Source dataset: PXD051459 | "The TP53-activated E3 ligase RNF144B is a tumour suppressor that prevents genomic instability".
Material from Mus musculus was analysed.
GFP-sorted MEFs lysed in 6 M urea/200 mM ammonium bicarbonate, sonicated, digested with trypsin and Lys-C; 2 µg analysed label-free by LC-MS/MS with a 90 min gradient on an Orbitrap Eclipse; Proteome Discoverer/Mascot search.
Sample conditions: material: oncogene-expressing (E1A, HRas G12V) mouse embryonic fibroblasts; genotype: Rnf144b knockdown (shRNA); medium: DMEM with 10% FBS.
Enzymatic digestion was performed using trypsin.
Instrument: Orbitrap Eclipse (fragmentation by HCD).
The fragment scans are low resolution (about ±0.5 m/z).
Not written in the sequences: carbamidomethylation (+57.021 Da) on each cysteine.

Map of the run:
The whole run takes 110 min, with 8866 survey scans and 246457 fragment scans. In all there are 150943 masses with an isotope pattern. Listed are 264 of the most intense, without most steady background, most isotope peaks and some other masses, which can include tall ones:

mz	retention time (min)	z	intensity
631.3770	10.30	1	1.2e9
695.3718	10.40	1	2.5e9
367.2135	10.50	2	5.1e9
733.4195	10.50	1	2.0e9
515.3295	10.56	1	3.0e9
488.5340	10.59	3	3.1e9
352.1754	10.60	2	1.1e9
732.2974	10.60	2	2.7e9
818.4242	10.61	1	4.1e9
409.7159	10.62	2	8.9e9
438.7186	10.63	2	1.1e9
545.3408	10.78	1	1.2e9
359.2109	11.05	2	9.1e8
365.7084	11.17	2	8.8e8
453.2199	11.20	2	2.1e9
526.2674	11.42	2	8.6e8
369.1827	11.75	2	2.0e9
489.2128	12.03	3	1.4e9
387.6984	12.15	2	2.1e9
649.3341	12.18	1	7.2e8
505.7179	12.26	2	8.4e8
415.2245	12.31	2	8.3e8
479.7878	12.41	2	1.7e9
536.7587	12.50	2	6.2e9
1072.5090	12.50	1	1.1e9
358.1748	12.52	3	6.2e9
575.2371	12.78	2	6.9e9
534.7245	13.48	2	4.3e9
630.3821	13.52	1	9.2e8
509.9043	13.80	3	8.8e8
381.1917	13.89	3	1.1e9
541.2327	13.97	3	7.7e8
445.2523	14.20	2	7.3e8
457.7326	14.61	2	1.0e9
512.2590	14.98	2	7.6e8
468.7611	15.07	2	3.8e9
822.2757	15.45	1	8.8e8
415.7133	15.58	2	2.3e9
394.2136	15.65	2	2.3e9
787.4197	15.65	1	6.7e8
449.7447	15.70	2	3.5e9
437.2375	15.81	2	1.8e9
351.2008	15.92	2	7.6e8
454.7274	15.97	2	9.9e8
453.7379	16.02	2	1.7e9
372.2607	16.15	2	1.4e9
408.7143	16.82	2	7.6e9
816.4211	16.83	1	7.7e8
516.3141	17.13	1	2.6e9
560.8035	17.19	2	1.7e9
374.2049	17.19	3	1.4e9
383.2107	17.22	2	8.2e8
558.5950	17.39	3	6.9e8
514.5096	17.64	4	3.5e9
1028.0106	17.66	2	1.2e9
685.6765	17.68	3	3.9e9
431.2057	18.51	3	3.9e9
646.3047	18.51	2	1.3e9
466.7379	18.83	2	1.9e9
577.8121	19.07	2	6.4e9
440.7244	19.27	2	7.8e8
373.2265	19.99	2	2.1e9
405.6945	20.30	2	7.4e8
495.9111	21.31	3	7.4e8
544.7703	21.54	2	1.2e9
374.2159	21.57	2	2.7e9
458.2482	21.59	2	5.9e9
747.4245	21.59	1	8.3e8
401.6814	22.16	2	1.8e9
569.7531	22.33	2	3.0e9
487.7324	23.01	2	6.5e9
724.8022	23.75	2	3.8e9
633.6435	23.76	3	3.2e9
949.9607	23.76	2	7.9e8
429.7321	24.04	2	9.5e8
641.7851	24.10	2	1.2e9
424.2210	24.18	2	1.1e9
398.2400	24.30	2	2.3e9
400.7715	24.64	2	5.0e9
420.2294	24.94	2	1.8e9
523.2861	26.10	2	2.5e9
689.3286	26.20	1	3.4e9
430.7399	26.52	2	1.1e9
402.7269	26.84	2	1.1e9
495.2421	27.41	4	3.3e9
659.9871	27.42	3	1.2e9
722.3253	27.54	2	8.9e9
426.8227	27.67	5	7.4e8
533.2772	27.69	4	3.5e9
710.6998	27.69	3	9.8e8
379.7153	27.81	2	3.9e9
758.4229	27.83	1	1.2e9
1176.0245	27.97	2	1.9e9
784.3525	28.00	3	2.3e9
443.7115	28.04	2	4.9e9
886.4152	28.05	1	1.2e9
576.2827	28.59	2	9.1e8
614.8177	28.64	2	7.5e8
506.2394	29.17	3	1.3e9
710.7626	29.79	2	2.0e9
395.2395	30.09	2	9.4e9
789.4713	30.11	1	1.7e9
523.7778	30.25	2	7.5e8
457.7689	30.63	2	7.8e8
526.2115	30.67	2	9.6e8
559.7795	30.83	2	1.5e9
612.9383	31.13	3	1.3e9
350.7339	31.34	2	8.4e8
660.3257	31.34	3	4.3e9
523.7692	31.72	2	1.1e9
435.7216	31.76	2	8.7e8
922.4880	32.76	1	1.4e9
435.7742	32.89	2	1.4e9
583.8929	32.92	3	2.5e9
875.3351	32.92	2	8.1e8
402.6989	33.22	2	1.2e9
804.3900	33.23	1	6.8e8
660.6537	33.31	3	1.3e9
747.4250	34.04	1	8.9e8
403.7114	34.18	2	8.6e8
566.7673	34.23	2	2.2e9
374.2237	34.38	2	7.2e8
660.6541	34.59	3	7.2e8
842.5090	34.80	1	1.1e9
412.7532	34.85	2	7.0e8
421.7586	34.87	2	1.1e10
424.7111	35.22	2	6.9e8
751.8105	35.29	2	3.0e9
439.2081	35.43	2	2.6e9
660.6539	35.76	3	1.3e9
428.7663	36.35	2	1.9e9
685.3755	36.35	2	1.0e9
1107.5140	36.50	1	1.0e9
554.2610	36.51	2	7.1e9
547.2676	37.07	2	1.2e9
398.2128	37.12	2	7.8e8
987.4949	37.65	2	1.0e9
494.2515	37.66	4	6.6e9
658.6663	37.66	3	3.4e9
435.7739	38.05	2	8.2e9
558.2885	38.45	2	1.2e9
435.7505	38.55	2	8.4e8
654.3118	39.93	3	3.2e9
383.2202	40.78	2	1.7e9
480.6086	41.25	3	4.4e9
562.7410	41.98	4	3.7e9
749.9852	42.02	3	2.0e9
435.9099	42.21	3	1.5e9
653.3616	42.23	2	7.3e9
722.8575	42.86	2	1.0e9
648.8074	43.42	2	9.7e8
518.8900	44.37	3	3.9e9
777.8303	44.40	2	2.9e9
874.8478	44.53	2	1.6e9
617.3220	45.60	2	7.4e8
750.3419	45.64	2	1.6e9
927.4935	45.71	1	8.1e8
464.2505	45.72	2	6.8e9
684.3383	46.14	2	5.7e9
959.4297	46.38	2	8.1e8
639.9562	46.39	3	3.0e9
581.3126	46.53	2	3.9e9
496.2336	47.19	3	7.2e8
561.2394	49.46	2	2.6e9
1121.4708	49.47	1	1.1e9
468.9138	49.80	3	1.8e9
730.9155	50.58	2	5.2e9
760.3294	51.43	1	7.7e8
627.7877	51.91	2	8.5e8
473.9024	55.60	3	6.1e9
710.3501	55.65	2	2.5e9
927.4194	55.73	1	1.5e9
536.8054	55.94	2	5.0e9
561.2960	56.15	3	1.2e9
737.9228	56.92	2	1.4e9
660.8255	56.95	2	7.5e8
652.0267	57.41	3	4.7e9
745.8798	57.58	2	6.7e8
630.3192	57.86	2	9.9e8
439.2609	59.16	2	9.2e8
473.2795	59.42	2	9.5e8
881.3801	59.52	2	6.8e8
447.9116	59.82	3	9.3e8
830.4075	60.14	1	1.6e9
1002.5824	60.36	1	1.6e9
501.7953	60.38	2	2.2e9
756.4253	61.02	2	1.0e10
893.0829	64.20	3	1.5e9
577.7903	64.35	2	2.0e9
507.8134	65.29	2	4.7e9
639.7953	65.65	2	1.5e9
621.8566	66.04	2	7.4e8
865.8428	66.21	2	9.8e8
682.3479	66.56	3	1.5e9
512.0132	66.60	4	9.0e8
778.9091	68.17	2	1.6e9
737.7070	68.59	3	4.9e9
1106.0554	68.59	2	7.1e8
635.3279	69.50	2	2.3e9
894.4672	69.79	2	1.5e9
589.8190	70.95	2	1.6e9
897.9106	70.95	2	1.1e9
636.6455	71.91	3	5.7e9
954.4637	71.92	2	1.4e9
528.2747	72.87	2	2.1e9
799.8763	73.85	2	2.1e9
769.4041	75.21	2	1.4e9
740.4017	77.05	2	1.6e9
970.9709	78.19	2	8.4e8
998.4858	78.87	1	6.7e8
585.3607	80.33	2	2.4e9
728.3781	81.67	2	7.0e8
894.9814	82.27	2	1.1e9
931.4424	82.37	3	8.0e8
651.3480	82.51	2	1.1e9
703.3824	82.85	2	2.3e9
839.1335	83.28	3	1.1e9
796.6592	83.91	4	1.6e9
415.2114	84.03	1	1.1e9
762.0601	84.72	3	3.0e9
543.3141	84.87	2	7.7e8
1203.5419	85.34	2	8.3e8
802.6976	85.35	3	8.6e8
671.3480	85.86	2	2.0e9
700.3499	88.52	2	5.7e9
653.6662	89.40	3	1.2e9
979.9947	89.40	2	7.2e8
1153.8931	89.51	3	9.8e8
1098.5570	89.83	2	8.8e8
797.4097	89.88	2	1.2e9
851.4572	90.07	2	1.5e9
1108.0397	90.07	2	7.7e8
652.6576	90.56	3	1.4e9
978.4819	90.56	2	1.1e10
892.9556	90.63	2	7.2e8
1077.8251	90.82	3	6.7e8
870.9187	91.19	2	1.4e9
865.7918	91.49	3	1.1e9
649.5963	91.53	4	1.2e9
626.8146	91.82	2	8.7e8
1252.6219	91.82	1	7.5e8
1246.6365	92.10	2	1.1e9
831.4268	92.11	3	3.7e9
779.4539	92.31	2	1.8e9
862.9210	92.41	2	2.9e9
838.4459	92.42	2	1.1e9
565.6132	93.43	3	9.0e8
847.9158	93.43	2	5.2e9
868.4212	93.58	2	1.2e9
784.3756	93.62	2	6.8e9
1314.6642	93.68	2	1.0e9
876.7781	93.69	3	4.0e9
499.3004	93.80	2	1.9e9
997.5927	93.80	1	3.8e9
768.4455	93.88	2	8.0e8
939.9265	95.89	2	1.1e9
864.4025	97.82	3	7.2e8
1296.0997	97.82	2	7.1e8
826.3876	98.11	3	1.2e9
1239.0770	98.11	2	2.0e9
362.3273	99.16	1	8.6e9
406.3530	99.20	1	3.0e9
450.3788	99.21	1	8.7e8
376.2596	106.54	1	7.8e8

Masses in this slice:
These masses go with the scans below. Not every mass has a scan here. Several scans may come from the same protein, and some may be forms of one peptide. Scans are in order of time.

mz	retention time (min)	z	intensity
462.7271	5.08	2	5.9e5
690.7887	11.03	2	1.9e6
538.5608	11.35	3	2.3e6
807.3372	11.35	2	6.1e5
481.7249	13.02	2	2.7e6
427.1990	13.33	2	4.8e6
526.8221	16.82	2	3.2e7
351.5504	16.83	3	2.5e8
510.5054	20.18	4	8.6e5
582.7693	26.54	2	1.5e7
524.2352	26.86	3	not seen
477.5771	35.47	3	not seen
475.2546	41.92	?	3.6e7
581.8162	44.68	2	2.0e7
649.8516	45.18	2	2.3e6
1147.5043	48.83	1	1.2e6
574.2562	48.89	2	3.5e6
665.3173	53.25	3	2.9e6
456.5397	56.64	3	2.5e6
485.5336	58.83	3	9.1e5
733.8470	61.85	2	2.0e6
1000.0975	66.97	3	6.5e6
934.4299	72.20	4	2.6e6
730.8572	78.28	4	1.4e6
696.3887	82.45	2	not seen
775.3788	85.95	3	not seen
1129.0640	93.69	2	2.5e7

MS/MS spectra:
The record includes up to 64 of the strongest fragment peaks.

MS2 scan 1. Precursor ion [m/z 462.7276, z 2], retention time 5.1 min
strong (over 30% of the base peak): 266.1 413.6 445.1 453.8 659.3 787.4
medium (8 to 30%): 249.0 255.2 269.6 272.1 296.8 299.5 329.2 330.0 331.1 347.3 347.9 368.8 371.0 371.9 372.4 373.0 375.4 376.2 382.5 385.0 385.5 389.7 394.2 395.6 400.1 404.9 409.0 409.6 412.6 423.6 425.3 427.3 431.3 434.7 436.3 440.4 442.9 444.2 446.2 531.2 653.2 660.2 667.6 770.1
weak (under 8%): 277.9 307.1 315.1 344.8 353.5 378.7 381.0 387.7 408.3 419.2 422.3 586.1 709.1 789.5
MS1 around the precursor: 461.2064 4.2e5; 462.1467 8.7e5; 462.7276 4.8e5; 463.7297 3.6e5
Likeliest peptide: HQQCVPR
Confidence: 0.99
Source protein: DNA topoisomerase 2-binding protein 1 (Topbp1, Q6ZQF0)
Fragment ions: y2 = 272.1, y4 = 531.2, y5 = 659.3, y6 = 787.4, b2 = 266.1, b5 = 653.2, b2-NH3 = 249.0, b3-H2O = 376.2, b3 or y6++ = 394.2, precursor-H2O++ = 453.8, y5 isotope = 660.2

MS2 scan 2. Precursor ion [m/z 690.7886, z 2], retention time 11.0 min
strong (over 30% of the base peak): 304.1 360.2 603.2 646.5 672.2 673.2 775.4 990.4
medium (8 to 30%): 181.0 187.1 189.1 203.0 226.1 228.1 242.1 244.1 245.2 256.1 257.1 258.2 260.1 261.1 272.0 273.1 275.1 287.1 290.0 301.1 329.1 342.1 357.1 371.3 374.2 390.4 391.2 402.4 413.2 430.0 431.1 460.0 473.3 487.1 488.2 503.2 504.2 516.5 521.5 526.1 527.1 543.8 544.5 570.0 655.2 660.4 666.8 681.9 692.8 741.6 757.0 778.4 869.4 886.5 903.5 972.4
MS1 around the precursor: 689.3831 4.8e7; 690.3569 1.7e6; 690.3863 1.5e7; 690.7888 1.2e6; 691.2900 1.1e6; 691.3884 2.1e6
Likeliest peptide: MGDSSQGDN[Deamidated]NVQK
Confidence: 0.80
Alternative assignments: MGDSSQGDNN[Deamidated]VQK (0.20)
Source protein: Ubiquitin-protein ligase E3A (Ube3a, O08759)
Fragment ions for the first candidate: y2 = 275.1, y3 = 374.2, y4 = 488.2, y5 = 603.2, y7 = 775.4, y8 = 903.5, y9 = 990.4, b2 = 189.1, b3 = 304.1, y2-H2O = 257.1, y9-H2O = 972.4, precursor-H2O++ = 681.9

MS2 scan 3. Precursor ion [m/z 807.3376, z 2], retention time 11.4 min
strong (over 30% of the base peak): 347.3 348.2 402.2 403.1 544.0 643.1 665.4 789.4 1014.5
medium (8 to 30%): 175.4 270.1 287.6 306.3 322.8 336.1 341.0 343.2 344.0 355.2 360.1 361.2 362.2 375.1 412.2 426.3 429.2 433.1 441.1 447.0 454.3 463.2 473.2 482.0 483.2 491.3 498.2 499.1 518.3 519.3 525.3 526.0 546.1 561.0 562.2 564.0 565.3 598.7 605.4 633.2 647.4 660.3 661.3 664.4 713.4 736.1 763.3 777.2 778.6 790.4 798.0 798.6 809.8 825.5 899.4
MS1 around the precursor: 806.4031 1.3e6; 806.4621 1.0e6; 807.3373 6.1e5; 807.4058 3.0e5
Likeliest peptide: GPDQTTDDADDAAGHK
Confidence: 0.90
Source protein: Regulatory-associated protein of mTOR (Rptor, Q8K4Q0)
Fragment ions: y3 = 341.0, y4 = 412.2, y5 = 483.2, y7 = 713.4, y9 = 899.4, y10 = 1014.5, b3 = 270.1, b5 = 499.1, precursor-H2O++ = 798.6

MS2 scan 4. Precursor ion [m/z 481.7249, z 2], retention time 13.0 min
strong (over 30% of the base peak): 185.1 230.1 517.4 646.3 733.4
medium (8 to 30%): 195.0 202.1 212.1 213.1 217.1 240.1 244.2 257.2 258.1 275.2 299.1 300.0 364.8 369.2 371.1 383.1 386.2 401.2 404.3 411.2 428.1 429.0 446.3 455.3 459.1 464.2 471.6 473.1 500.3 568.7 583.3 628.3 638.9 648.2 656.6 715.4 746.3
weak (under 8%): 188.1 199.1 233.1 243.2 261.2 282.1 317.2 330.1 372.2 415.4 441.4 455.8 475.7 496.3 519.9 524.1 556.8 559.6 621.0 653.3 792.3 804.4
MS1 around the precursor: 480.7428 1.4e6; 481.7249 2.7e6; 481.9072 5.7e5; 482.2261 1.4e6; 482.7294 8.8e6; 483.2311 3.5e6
Likeliest peptide: DNSELEQK
Confidence: 0.99
Source protein: DNA repair protein RAD50 (Rad50, P70388)
Fragment ions: y2 = 275.2, y3 = 404.3, y4 = 517.4, y5 = 646.3, y6 = 733.4, b2 = 230.1, b3 = 317.2, b4 = 446.3, y2-H2O = 257.2, y3-H2O = 386.2, y4-NH3 = 500.3, y6-H2O = 715.4, b2-H2O = 212.1, b2-NH3 = 213.1, b3-H2O = 299.1, a2 = 202.1, precursor-H2O++ = 473.1

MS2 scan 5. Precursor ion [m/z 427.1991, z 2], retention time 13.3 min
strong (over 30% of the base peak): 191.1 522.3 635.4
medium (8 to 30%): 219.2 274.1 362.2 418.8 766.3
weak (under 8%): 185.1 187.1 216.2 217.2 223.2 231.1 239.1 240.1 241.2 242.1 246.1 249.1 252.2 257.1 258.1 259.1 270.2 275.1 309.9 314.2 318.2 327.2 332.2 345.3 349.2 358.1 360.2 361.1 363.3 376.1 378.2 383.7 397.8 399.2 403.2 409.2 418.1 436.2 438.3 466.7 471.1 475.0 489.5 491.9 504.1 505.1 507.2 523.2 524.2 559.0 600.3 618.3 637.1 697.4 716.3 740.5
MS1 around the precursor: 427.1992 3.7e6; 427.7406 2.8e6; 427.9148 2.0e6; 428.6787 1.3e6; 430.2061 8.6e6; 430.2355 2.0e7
Likeliest peptide: SMLCSQK
Confidence: 0.98
Source protein: DNA repair protein RAD50 (Rad50, P70388)
Fragment ions: y3 = 362.2, y4 = 522.3, y5 = 635.4, y6 = 766.3, b2 = 219.2, b3 = 332.2, b3-H2O = 314.2, a2 = 191.1, y3 isotope = 363.3, y4 isotope = 523.2

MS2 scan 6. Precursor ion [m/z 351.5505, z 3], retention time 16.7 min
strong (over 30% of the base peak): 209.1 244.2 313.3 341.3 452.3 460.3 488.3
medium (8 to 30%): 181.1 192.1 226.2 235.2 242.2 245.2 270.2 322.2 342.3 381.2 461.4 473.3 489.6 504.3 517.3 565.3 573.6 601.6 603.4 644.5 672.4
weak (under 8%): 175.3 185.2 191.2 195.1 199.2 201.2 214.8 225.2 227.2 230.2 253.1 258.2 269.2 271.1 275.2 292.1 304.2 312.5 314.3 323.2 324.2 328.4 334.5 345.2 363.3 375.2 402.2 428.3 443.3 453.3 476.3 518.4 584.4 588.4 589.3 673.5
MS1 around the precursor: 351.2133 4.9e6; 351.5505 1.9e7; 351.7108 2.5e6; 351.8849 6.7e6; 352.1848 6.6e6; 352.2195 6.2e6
Likeliest peptide: RLAFIAHPK
Confidence: 0.99
Source protein: Large ribosomal subunit protein eL29 (Rpl29, P47915)
Fragment ions: y2 = 244.2, y3 = 381.2, y4 = 452.3, y5 = 565.3, b2 = 270.2, b3 = 341.3, b4 = 488.3, b6 = 672.4, y2-H2O = 226.2, b2-NH3 = 253.1, a2 = 242.2, a3 = 313.3, y4 isotope = 453.3, b6 isotope = 673.5

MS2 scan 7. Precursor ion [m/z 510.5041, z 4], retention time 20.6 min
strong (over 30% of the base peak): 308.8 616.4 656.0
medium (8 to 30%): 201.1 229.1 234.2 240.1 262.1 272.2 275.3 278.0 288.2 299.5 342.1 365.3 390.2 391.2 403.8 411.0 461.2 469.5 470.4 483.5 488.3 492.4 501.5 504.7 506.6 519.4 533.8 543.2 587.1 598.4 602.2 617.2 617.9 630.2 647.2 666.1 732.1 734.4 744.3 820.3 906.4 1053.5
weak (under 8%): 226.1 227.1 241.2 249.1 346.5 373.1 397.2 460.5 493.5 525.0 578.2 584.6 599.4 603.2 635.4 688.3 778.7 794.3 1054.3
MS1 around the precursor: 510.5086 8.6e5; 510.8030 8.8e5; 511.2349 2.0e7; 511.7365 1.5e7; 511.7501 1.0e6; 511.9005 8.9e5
Likeliest peptide: KEPKPEPMEEDLPEN[Deamidated]KK
Confidence: 0.98
Source protein: Stress-induced-phosphoprotein 1 (Stip1, Q60864)
Fragment ions: y2 = 275.3, y3 = 390.2, y4 = 519.4, y5 = 616.4, y5++ = 308.8, y6++ = 365.3, y11++ = 666.1, y13++ = 778.7, b4 = 483.5, b7++ = 403.8, b8++ = 469.5, b9++ = 533.8, b11++ = 656.0, y3-NH3 = 373.1, b2-H2O = 240.1, b8-H2O++ = 460.5, b10++ or y5-H2O = 598.4

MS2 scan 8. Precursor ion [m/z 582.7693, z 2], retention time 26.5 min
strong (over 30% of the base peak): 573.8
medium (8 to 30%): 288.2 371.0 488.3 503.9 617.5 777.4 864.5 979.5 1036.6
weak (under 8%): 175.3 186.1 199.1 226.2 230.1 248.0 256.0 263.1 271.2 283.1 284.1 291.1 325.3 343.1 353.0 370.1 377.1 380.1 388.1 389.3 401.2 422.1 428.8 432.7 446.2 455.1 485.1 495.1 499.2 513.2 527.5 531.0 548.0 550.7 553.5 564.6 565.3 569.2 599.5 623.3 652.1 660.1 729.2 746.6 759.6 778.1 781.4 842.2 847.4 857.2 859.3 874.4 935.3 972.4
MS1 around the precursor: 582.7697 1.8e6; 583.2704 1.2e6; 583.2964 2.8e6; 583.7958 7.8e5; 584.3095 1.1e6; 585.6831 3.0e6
Likeliest peptide: QGDSCESIIR
Confidence: 0.99
Source protein: Leucine--tRNA ligase, cytoplasmic (Lars1, Q8BMJ2)
Fragment ions: y1 = 175.3, y2 = 288.2, y3 = 401.2, y4 = 488.3, y5 = 617.5, y6 = 777.4, y6++ = 389.3, y7 = 864.5, y7++ = 432.7, y8 = 979.5, y9 = 1036.6, b2 = 186.1, b4 = 388.1, y5-H2O = 599.5, b3-H2O = 283.1, b3-NH3 = 284.1, b4-H2O = 370.1, b4-NH3 = 371.0, b8-H2O = 859.3, precursor-H2O++ = 573.8

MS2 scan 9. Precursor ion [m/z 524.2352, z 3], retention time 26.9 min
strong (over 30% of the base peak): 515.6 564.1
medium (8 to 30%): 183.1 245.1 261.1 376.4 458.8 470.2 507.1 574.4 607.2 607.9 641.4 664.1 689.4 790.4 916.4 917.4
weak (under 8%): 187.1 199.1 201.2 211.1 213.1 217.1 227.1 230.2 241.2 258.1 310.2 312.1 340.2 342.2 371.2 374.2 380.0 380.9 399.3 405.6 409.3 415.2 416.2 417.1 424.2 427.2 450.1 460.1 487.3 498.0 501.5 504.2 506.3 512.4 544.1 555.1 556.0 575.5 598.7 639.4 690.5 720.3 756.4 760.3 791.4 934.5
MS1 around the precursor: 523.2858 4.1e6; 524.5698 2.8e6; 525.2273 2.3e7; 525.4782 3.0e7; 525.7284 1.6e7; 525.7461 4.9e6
Likeliest peptide: EDLSPICDHSQNR
Confidence: 0.99
Source protein: Tyrosine-protein phosphatase non-receptor type 2 (Ptpn2, Q06180)
Fragment ions: y4 = 504.2, y5 = 641.4, y6 = 756.4, y7 = 916.4, y7++ = 458.8, y8++ = 515.6, y9++ = 564.1, y9+++ = 376.4, y10++ = 607.2, y11++ = 664.1, b2 = 245.1, b2-H2O = 227.1, b3-H2O = 340.2, b4-H2O = 427.2, a2 = 217.1

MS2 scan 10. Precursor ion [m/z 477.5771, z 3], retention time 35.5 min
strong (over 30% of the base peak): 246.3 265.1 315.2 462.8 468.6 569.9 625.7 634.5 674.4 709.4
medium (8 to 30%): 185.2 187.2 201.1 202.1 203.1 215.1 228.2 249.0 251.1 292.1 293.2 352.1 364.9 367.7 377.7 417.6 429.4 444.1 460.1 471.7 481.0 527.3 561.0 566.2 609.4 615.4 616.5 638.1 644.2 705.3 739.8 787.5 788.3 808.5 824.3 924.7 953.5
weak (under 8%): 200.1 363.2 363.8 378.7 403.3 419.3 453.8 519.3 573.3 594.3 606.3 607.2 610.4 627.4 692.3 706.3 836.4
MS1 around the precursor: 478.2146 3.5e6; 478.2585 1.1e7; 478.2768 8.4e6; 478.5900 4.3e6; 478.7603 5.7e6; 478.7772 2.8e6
Likeliest peptide: YETIHLTEEPAK
Confidence: 0.99
Source protein: Activity-dependent neuroprotector homeobox protein (Adnp, Q9Z103)
Fragment ions: y3 = 315.2, y5 = 573.3, y6 = 674.4, y7 = 787.5, y8 = 924.7, y8++ = 462.8, y9++ = 519.3, y10++ = 569.9, y11++ = 634.5, b2 = 293.2, y8-H2O++ = 453.8, a2 = 265.1, precursor-H2O+++ = 471.7

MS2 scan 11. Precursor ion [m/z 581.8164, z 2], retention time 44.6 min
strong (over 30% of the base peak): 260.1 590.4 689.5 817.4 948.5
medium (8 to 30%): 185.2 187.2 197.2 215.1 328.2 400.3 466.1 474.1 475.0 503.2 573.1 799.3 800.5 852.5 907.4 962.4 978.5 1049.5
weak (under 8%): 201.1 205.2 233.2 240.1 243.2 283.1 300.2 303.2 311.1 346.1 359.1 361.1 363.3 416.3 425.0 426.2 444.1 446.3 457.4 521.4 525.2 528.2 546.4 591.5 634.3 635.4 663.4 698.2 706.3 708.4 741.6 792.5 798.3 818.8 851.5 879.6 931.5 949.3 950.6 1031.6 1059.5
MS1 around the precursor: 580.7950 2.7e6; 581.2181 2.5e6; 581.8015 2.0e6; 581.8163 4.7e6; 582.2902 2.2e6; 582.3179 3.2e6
Likeliest peptide: LTMQVSSLQR
Confidence: 0.99
Source protein: Protein DEK (Dek, Q7TNV0)
Fragment ions: y2 = 303.2, y3 = 416.3, y4 = 503.2, y5 = 590.4, y6 = 689.5, y7 = 817.4, y8 = 948.5, y8++ = 475.0, y9 = 1049.5, b2 = 215.1, b3 = 346.1, b4 = 474.1, y7-H2O = 799.3, y7-NH3 = 800.5, y7-H2O++ = 400.3, y8-NH3 = 931.5, y9-H2O = 1031.6, b2-H2O = 197.2, b3-H2O = 328.2, b4-NH3 = 457.4, a2 = 187.2, a4 = 446.3, y5 isotope = 591.5

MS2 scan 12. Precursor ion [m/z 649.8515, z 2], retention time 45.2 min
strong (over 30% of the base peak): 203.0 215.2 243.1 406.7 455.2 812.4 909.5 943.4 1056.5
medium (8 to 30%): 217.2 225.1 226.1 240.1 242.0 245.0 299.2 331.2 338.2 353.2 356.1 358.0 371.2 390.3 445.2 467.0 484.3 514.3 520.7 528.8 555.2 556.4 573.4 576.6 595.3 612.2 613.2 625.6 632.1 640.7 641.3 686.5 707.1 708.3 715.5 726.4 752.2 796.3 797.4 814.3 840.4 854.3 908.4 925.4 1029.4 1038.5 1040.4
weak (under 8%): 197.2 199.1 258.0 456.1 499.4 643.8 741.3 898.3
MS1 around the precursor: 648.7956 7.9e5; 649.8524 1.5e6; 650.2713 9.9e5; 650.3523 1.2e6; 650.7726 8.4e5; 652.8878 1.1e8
Likeliest peptide: ELIEQLQNKPS
Confidence: 0.99
Source protein: Stress-induced-phosphoprotein 1 (Stip1, Q60864)
Fragment ions: y2 = 203.0, y3 = 331.2, y4 = 445.2, y5 = 573.4, y6 = 686.5, y7 = 814.3, y8 = 943.4, y9 = 1056.5, y9++ = 528.8, b2 = 243.1, b3 = 356.1, b5 = 613.2, b6 = 726.4, b7 = 854.3, y7-NH3 = 797.4, y8-H2O = 925.4, y9-H2O = 1038.5, b2-H2O = 225.1, b3-H2O = 338.2, b5-H2O = 595.3, b6-H2O = 708.3, a2 = 215.2, precursor-H2O++ = 640.7

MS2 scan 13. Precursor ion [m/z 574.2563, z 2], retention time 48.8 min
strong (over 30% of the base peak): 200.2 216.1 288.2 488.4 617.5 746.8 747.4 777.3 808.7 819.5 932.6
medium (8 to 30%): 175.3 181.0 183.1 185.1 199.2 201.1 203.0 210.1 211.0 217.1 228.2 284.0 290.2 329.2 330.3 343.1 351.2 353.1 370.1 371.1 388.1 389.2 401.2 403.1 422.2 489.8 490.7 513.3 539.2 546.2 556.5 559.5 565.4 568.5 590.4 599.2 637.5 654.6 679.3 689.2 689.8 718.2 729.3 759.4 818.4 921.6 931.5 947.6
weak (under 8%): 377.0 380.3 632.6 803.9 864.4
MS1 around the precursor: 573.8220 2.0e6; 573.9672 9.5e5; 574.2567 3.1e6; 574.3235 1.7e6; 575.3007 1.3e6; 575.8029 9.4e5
Compared with scan 8, the neutral mass is about 17.03 Da lighter. Recurring here: that scan's y2, y3, y4, y5, y6 and y7. Shifted by that mass: scan 8's b4 to 371.1.
Likeliest peptide: [Gln->pyro-Glu]-QGDSCESIIR
Confidence: 0.99
Source protein: Leucine--tRNA ligase, cytoplasmic (Lars1, Q8BMJ2)
Fragment ions: y2 = 288.2, y3 = 401.2, y4 = 488.4, y5 = 617.5, y6 = 777.3, y7 = 864.4, b3 = 284.0, b4 = 371.1, b7 = 747.4, y6-H2O++ = 380.3, b4-H2O = 353.1, b7-H2O = 729.3, a4 = 343.1, precursor-H2O++ = 565.4

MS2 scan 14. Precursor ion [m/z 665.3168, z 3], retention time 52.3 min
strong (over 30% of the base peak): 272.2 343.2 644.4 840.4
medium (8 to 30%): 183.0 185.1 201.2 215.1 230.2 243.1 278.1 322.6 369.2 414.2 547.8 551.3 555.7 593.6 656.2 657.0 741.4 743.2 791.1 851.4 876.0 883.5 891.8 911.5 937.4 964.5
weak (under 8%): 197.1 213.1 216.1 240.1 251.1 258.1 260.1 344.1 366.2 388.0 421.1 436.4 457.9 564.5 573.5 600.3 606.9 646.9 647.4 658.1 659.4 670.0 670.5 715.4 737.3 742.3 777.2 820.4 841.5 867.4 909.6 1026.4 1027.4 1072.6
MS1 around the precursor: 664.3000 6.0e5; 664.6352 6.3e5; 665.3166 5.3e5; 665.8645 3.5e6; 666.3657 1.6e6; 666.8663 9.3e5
Likeliest peptide: [Acetyl]-SAAAAPAAEGEDAPVPPSSEK
Confidence: 0.99
Source protein: Protein DEK (Dek, Q7TNV0)
Fragment ions: y6 = 644.4, y8 = 840.4, y9 = 911.5, y10 = 1026.4, y12++ = 606.9, y16++ = 791.1, b2 = 201.2, b3 = 272.2, b4 = 343.2, b5 = 414.2, y2-H2O = 258.1, b2-H2O = 183.0, b16-H2O++ = 715.4, y8 isotope = 841.5

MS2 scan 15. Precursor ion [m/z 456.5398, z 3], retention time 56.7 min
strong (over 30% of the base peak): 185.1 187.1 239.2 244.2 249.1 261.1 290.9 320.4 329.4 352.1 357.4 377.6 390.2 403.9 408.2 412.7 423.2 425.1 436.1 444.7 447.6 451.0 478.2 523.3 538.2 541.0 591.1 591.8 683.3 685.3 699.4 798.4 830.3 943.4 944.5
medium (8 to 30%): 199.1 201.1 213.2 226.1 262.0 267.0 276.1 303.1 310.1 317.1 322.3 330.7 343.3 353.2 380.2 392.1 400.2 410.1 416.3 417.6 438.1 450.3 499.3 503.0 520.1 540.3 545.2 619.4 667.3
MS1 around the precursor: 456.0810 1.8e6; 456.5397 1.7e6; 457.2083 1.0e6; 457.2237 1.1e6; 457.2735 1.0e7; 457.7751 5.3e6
Likeliest peptide: DATHLFCDFNK
Confidence: 0.99
Source protein: DNA topoisomerase 2-binding protein 1 (Topbp1, Q6ZQF0)
Fragment ions: y2 = 261.1, y3 = 408.2, y4 = 523.3, y5 = 683.3, y6 = 830.3, y7 = 943.4, y8++ = 541.0, b2 = 187.1, b4++ = 213.2, b5 = 538.2, b6 = 685.3, b6++ = 343.3, b7++ = 423.2, y3-H2O = 390.2, b6-H2O = 667.3, b9-H2O++ = 545.2, y7 isotope = 944.5

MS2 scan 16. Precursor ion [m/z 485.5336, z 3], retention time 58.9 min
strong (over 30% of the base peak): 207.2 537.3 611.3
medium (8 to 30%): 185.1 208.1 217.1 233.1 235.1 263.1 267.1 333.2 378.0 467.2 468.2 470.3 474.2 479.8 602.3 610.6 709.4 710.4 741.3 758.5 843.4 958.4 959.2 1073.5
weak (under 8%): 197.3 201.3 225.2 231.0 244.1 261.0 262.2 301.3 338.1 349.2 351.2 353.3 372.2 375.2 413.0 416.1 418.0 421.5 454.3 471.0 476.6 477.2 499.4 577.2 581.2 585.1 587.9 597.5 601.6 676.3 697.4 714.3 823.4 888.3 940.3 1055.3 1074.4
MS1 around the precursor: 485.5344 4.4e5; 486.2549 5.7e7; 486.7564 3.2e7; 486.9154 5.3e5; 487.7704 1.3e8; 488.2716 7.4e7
Likeliest peptide: SFFDDEEDHWK
Confidence: 0.99
Source protein: Kinesin-like protein KIF3B (Kif3b, Q61771)
Fragment ions: y2 = 333.2, y3 = 470.3, y5 = 714.3, y6 = 843.4, y7 = 958.4, y8 = 1073.5, y8++ = 537.3, y9++ = 610.6, b2 = 235.1, b6 = 741.3, b2-H2O = 217.1, a2 = 207.2, y7 isotope = 959.2, y8 isotope = 1074.4

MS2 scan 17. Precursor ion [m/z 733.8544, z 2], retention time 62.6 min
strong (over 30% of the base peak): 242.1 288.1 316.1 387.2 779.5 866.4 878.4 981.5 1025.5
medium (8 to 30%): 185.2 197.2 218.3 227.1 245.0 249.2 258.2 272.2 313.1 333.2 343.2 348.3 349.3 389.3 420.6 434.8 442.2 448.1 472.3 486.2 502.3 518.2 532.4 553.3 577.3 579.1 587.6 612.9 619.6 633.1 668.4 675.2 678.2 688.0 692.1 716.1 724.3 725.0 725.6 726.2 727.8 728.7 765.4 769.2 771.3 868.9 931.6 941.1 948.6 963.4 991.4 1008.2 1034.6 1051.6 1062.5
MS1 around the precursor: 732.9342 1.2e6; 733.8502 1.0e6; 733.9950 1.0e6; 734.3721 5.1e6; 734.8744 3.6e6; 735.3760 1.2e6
Likeliest peptide: GLAVTFVSDEN[Deamidated]DAK
Confidence: 0.98
Source protein: ATP-dependent RNA helicase DDX39A (Ddx39a, Q8VDW0)
Fragment ions: y2 = 218.3, y3 = 333.2, y4 = 448.1, y5 = 577.3, y7 = 779.5, y8 = 878.4, y9 = 1025.5, b3 = 242.1, b5 = 442.2, precursor-H2O++ = 725.0

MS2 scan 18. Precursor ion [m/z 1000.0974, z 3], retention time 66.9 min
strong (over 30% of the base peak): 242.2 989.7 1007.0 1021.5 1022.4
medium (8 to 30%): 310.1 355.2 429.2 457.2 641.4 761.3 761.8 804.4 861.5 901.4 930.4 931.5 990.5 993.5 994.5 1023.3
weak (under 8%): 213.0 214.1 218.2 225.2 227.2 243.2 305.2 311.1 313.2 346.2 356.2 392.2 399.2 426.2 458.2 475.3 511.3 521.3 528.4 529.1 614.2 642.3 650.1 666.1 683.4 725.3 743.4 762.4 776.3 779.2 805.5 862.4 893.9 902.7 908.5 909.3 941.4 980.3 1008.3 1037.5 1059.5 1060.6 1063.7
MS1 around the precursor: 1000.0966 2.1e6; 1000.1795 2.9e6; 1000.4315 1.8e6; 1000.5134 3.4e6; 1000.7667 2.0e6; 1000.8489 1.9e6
Likeliest peptide: REIELYGCPPDFPEEEEEEEESSAK
Confidence: 0.99
Source protein: Leucine--tRNA ligase, cytoplasmic (Lars1, Q8BMJ2)
Fragment ions: y2 = 218.2, y3 = 305.2, y4 = 392.2, y5 = 521.3, y9 = 1037.5, y17++ = 989.7, b3 = 399.2, b4 = 528.4, b5 = 641.4, b6 = 804.4, b7 = 861.5, b8 = 1021.5, a8 = 993.5, y13++ or y7-H2O = 761.3, b6 isotope = 805.5, b7 isotope = 862.4, b8 isotope = 1022.4

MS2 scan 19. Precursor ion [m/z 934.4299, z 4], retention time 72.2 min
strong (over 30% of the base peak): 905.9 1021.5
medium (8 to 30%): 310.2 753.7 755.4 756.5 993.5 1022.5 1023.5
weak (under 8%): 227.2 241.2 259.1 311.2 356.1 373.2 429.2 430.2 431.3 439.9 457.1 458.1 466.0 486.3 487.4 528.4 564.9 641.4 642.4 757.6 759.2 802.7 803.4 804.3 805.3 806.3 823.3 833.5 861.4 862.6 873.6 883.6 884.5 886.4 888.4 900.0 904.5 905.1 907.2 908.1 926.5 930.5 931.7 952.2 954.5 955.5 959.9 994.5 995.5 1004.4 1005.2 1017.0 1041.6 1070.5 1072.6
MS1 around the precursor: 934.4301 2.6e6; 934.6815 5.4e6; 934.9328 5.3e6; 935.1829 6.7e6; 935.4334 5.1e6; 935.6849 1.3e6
Against scan 18, this peptide measures about 736.42 Da heavier. Recurring here: scan 18's b4, b6, b7 and b8.
Likeliest peptide: REIELYGCPPDFPEEEEEEEESSAKPGDIVVR
Confidence: 0.99
Source protein: Leucine--tRNA ligase, cytoplasmic (Lars1, Q8BMJ2)
Fragment ions: y3 = 373.2, y4 = 486.3, y7 = 755.4, y8 = 883.6, y11++ = 564.9, y17++ = 952.2, y20+++ = 753.7, y24+++ = 905.9, b4 = 528.4, b6 = 804.3, b7 = 861.4, b8 = 1021.5, a8 = 993.5, y4 isotope = 487.4, y7 isotope = 756.5, b7 isotope = 862.6, y8 isotope = 884.5, b8 isotope = 1022.5

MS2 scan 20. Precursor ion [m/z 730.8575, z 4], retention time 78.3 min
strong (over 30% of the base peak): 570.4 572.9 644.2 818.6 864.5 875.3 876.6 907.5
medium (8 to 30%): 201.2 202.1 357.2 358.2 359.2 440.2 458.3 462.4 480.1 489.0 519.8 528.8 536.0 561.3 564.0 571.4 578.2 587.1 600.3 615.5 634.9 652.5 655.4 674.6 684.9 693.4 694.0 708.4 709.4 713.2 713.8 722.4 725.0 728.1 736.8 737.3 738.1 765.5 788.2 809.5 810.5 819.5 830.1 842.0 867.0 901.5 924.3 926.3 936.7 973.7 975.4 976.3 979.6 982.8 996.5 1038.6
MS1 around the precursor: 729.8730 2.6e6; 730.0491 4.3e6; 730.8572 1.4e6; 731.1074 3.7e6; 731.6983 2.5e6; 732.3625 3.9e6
Likeliest peptide: NSEGQYHCPVLYSVFTDNTHIVAIR
Confidence: 0.99
Source protein: RING-type E3 ubiquitin-protein ligase PPIL2 (Ppil2, Q9D787)
Fragment ions: y3 = 359.2, y4 = 458.3, y5 = 571.4, y6 = 708.4, y7 = 809.5, y9 = 1038.6, y9++ = 519.8, y10++ = 570.4, y11++ = 644.2, y12++ = 693.4, y14++ = 818.6, y15++ = 875.3, y22+++ = 864.5, y23+++ = 907.5, b2 = 202.1, b12++ = 725.0

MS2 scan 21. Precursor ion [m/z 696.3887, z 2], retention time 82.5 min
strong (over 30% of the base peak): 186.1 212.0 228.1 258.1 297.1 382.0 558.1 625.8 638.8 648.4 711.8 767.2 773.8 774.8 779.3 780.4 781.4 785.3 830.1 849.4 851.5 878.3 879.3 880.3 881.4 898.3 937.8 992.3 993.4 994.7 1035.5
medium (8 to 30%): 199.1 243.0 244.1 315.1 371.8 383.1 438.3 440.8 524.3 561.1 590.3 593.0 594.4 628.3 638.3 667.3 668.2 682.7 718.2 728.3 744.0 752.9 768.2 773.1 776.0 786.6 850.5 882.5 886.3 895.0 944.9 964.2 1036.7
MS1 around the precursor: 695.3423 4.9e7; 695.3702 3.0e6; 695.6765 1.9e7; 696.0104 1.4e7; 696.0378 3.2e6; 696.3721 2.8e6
Likeliest peptide: not identified

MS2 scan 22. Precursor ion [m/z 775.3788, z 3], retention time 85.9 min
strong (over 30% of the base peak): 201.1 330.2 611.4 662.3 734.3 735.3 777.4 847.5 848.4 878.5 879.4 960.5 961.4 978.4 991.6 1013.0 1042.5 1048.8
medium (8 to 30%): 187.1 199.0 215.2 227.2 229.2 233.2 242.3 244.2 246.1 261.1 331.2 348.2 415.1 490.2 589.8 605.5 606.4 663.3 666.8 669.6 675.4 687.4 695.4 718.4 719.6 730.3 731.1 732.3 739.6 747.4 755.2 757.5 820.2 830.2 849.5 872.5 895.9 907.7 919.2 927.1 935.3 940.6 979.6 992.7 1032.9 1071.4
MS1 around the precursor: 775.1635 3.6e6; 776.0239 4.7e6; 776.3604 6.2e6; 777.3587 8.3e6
Likeliest peptide: EVLLLHN[Deamidated]NDQDNALEDLMAR
Confidence: 0.40
Alternative assignments: EVLLLHNN[Deamidated]DQDNALEDLMAR (0.25); EVLLLHNNDQDN[Deamidated]ALEDLMAR (0.15); EVLLLHNNDQ[Deamidated]DNALEDLMAR (0.05)
Source protein: Ubiquitin-associated protein 1 (Ubap1, Q8BH48)
Fragment ions for the first candidate: y2 = 246.1, y4 = 490.2, y5 = 605.5, y6 = 734.3, y7 = 847.5, y18++ = 1048.8, b2 = 229.2, b13++ = 739.6, a2 = 201.1

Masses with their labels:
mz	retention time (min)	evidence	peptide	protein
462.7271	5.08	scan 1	HQQCVPR	Topbp1
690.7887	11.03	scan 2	MGDSSQGDN[Deamidated]NVQK (site uncertain)	Ube3a
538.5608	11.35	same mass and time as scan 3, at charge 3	GPDQTTDDADDAAGHK	Rptor
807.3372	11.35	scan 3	GPDQTTDDADDAAGHK	Rptor
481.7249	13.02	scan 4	DNSELEQK	Rad50
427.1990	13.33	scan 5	SMLCSQK	Rad50
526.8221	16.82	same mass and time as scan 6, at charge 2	RLAFIAHPK	Rpl29
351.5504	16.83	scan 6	RLAFIAHPK	Rpl29
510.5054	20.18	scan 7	KEPKPEPMEEDLPEN[Deamidated]KK	Stip1
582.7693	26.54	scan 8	QGDSCESIIR	Lars1
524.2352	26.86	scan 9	EDLSPICDHSQNR	Ptpn2
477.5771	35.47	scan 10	YETIHLTEEPAK	Adnp
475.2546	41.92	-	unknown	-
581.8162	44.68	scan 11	LTMQVSSLQR	Dek
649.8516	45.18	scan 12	ELIEQLQNKPS	Stip1
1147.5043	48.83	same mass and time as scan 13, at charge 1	[Gln->pyro-Glu]-QGDSCESIIR	Lars1
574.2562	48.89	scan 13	[Gln->pyro-Glu]-QGDSCESIIR	Lars1
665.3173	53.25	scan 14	[Acetyl]-SAAAAPAAEGEDAPVPPSSEK	Dek
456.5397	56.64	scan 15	DATHLFCDFNK	Topbp1
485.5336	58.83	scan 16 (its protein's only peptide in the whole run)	SFFDDEEDHWK	Kif3b (rests on one peptide)
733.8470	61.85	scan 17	GLAVTFVSDEN[Deamidated]DAK	Ddx39a
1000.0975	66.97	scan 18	REIELYGCPPDFPEEEEEEEESSAK	Lars1
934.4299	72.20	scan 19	REIELYGCPPDFPEEEEEEEESSAKPGDIVVR	Lars1
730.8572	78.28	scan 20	NSEGQYHCPVLYSVFTDNTHIVAIR	Ppil2
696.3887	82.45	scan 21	unknown	-
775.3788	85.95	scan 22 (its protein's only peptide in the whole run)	EVLLLHN[Deamidated]NDQDNALEDLMAR (site uncertain)	Ubap1 (rests on one peptide)
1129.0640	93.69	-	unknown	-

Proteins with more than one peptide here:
- Scans 1 and 15: 2 peptides of DNA topoisomerase 2-binding protein 1 (Topbp1, Q6ZQF0). These scans cover residues 90-96 and 1429-1439 of its 1515 residues.
- Scans 4 and 5: 2 peptides of DNA repair protein RAD50 (Rad50, P70388). These scans cover residues 99-105 and 285-292 of its 1312 residues.
- Scans 7 and 12: 2 peptides of Stress-induced-phosphoprotein 1 (Stip1, Q60864). These scans cover residues 154-164 and 207-223 of its 543 residues.
- Scans 8, 13, 18 and 19: 3 peptides of Leucine--tRNA ligase, cytoplasmic (Lars1, Q8BMJ2). These scans cover residues 108-139 and 1091-1100 of its 1178 residues.
- Scans 11 and 14: 2 peptides of Protein DEK (Dek, Q7TNV0). These scans cover residues 2-22 and 70-79 of its 380 residues.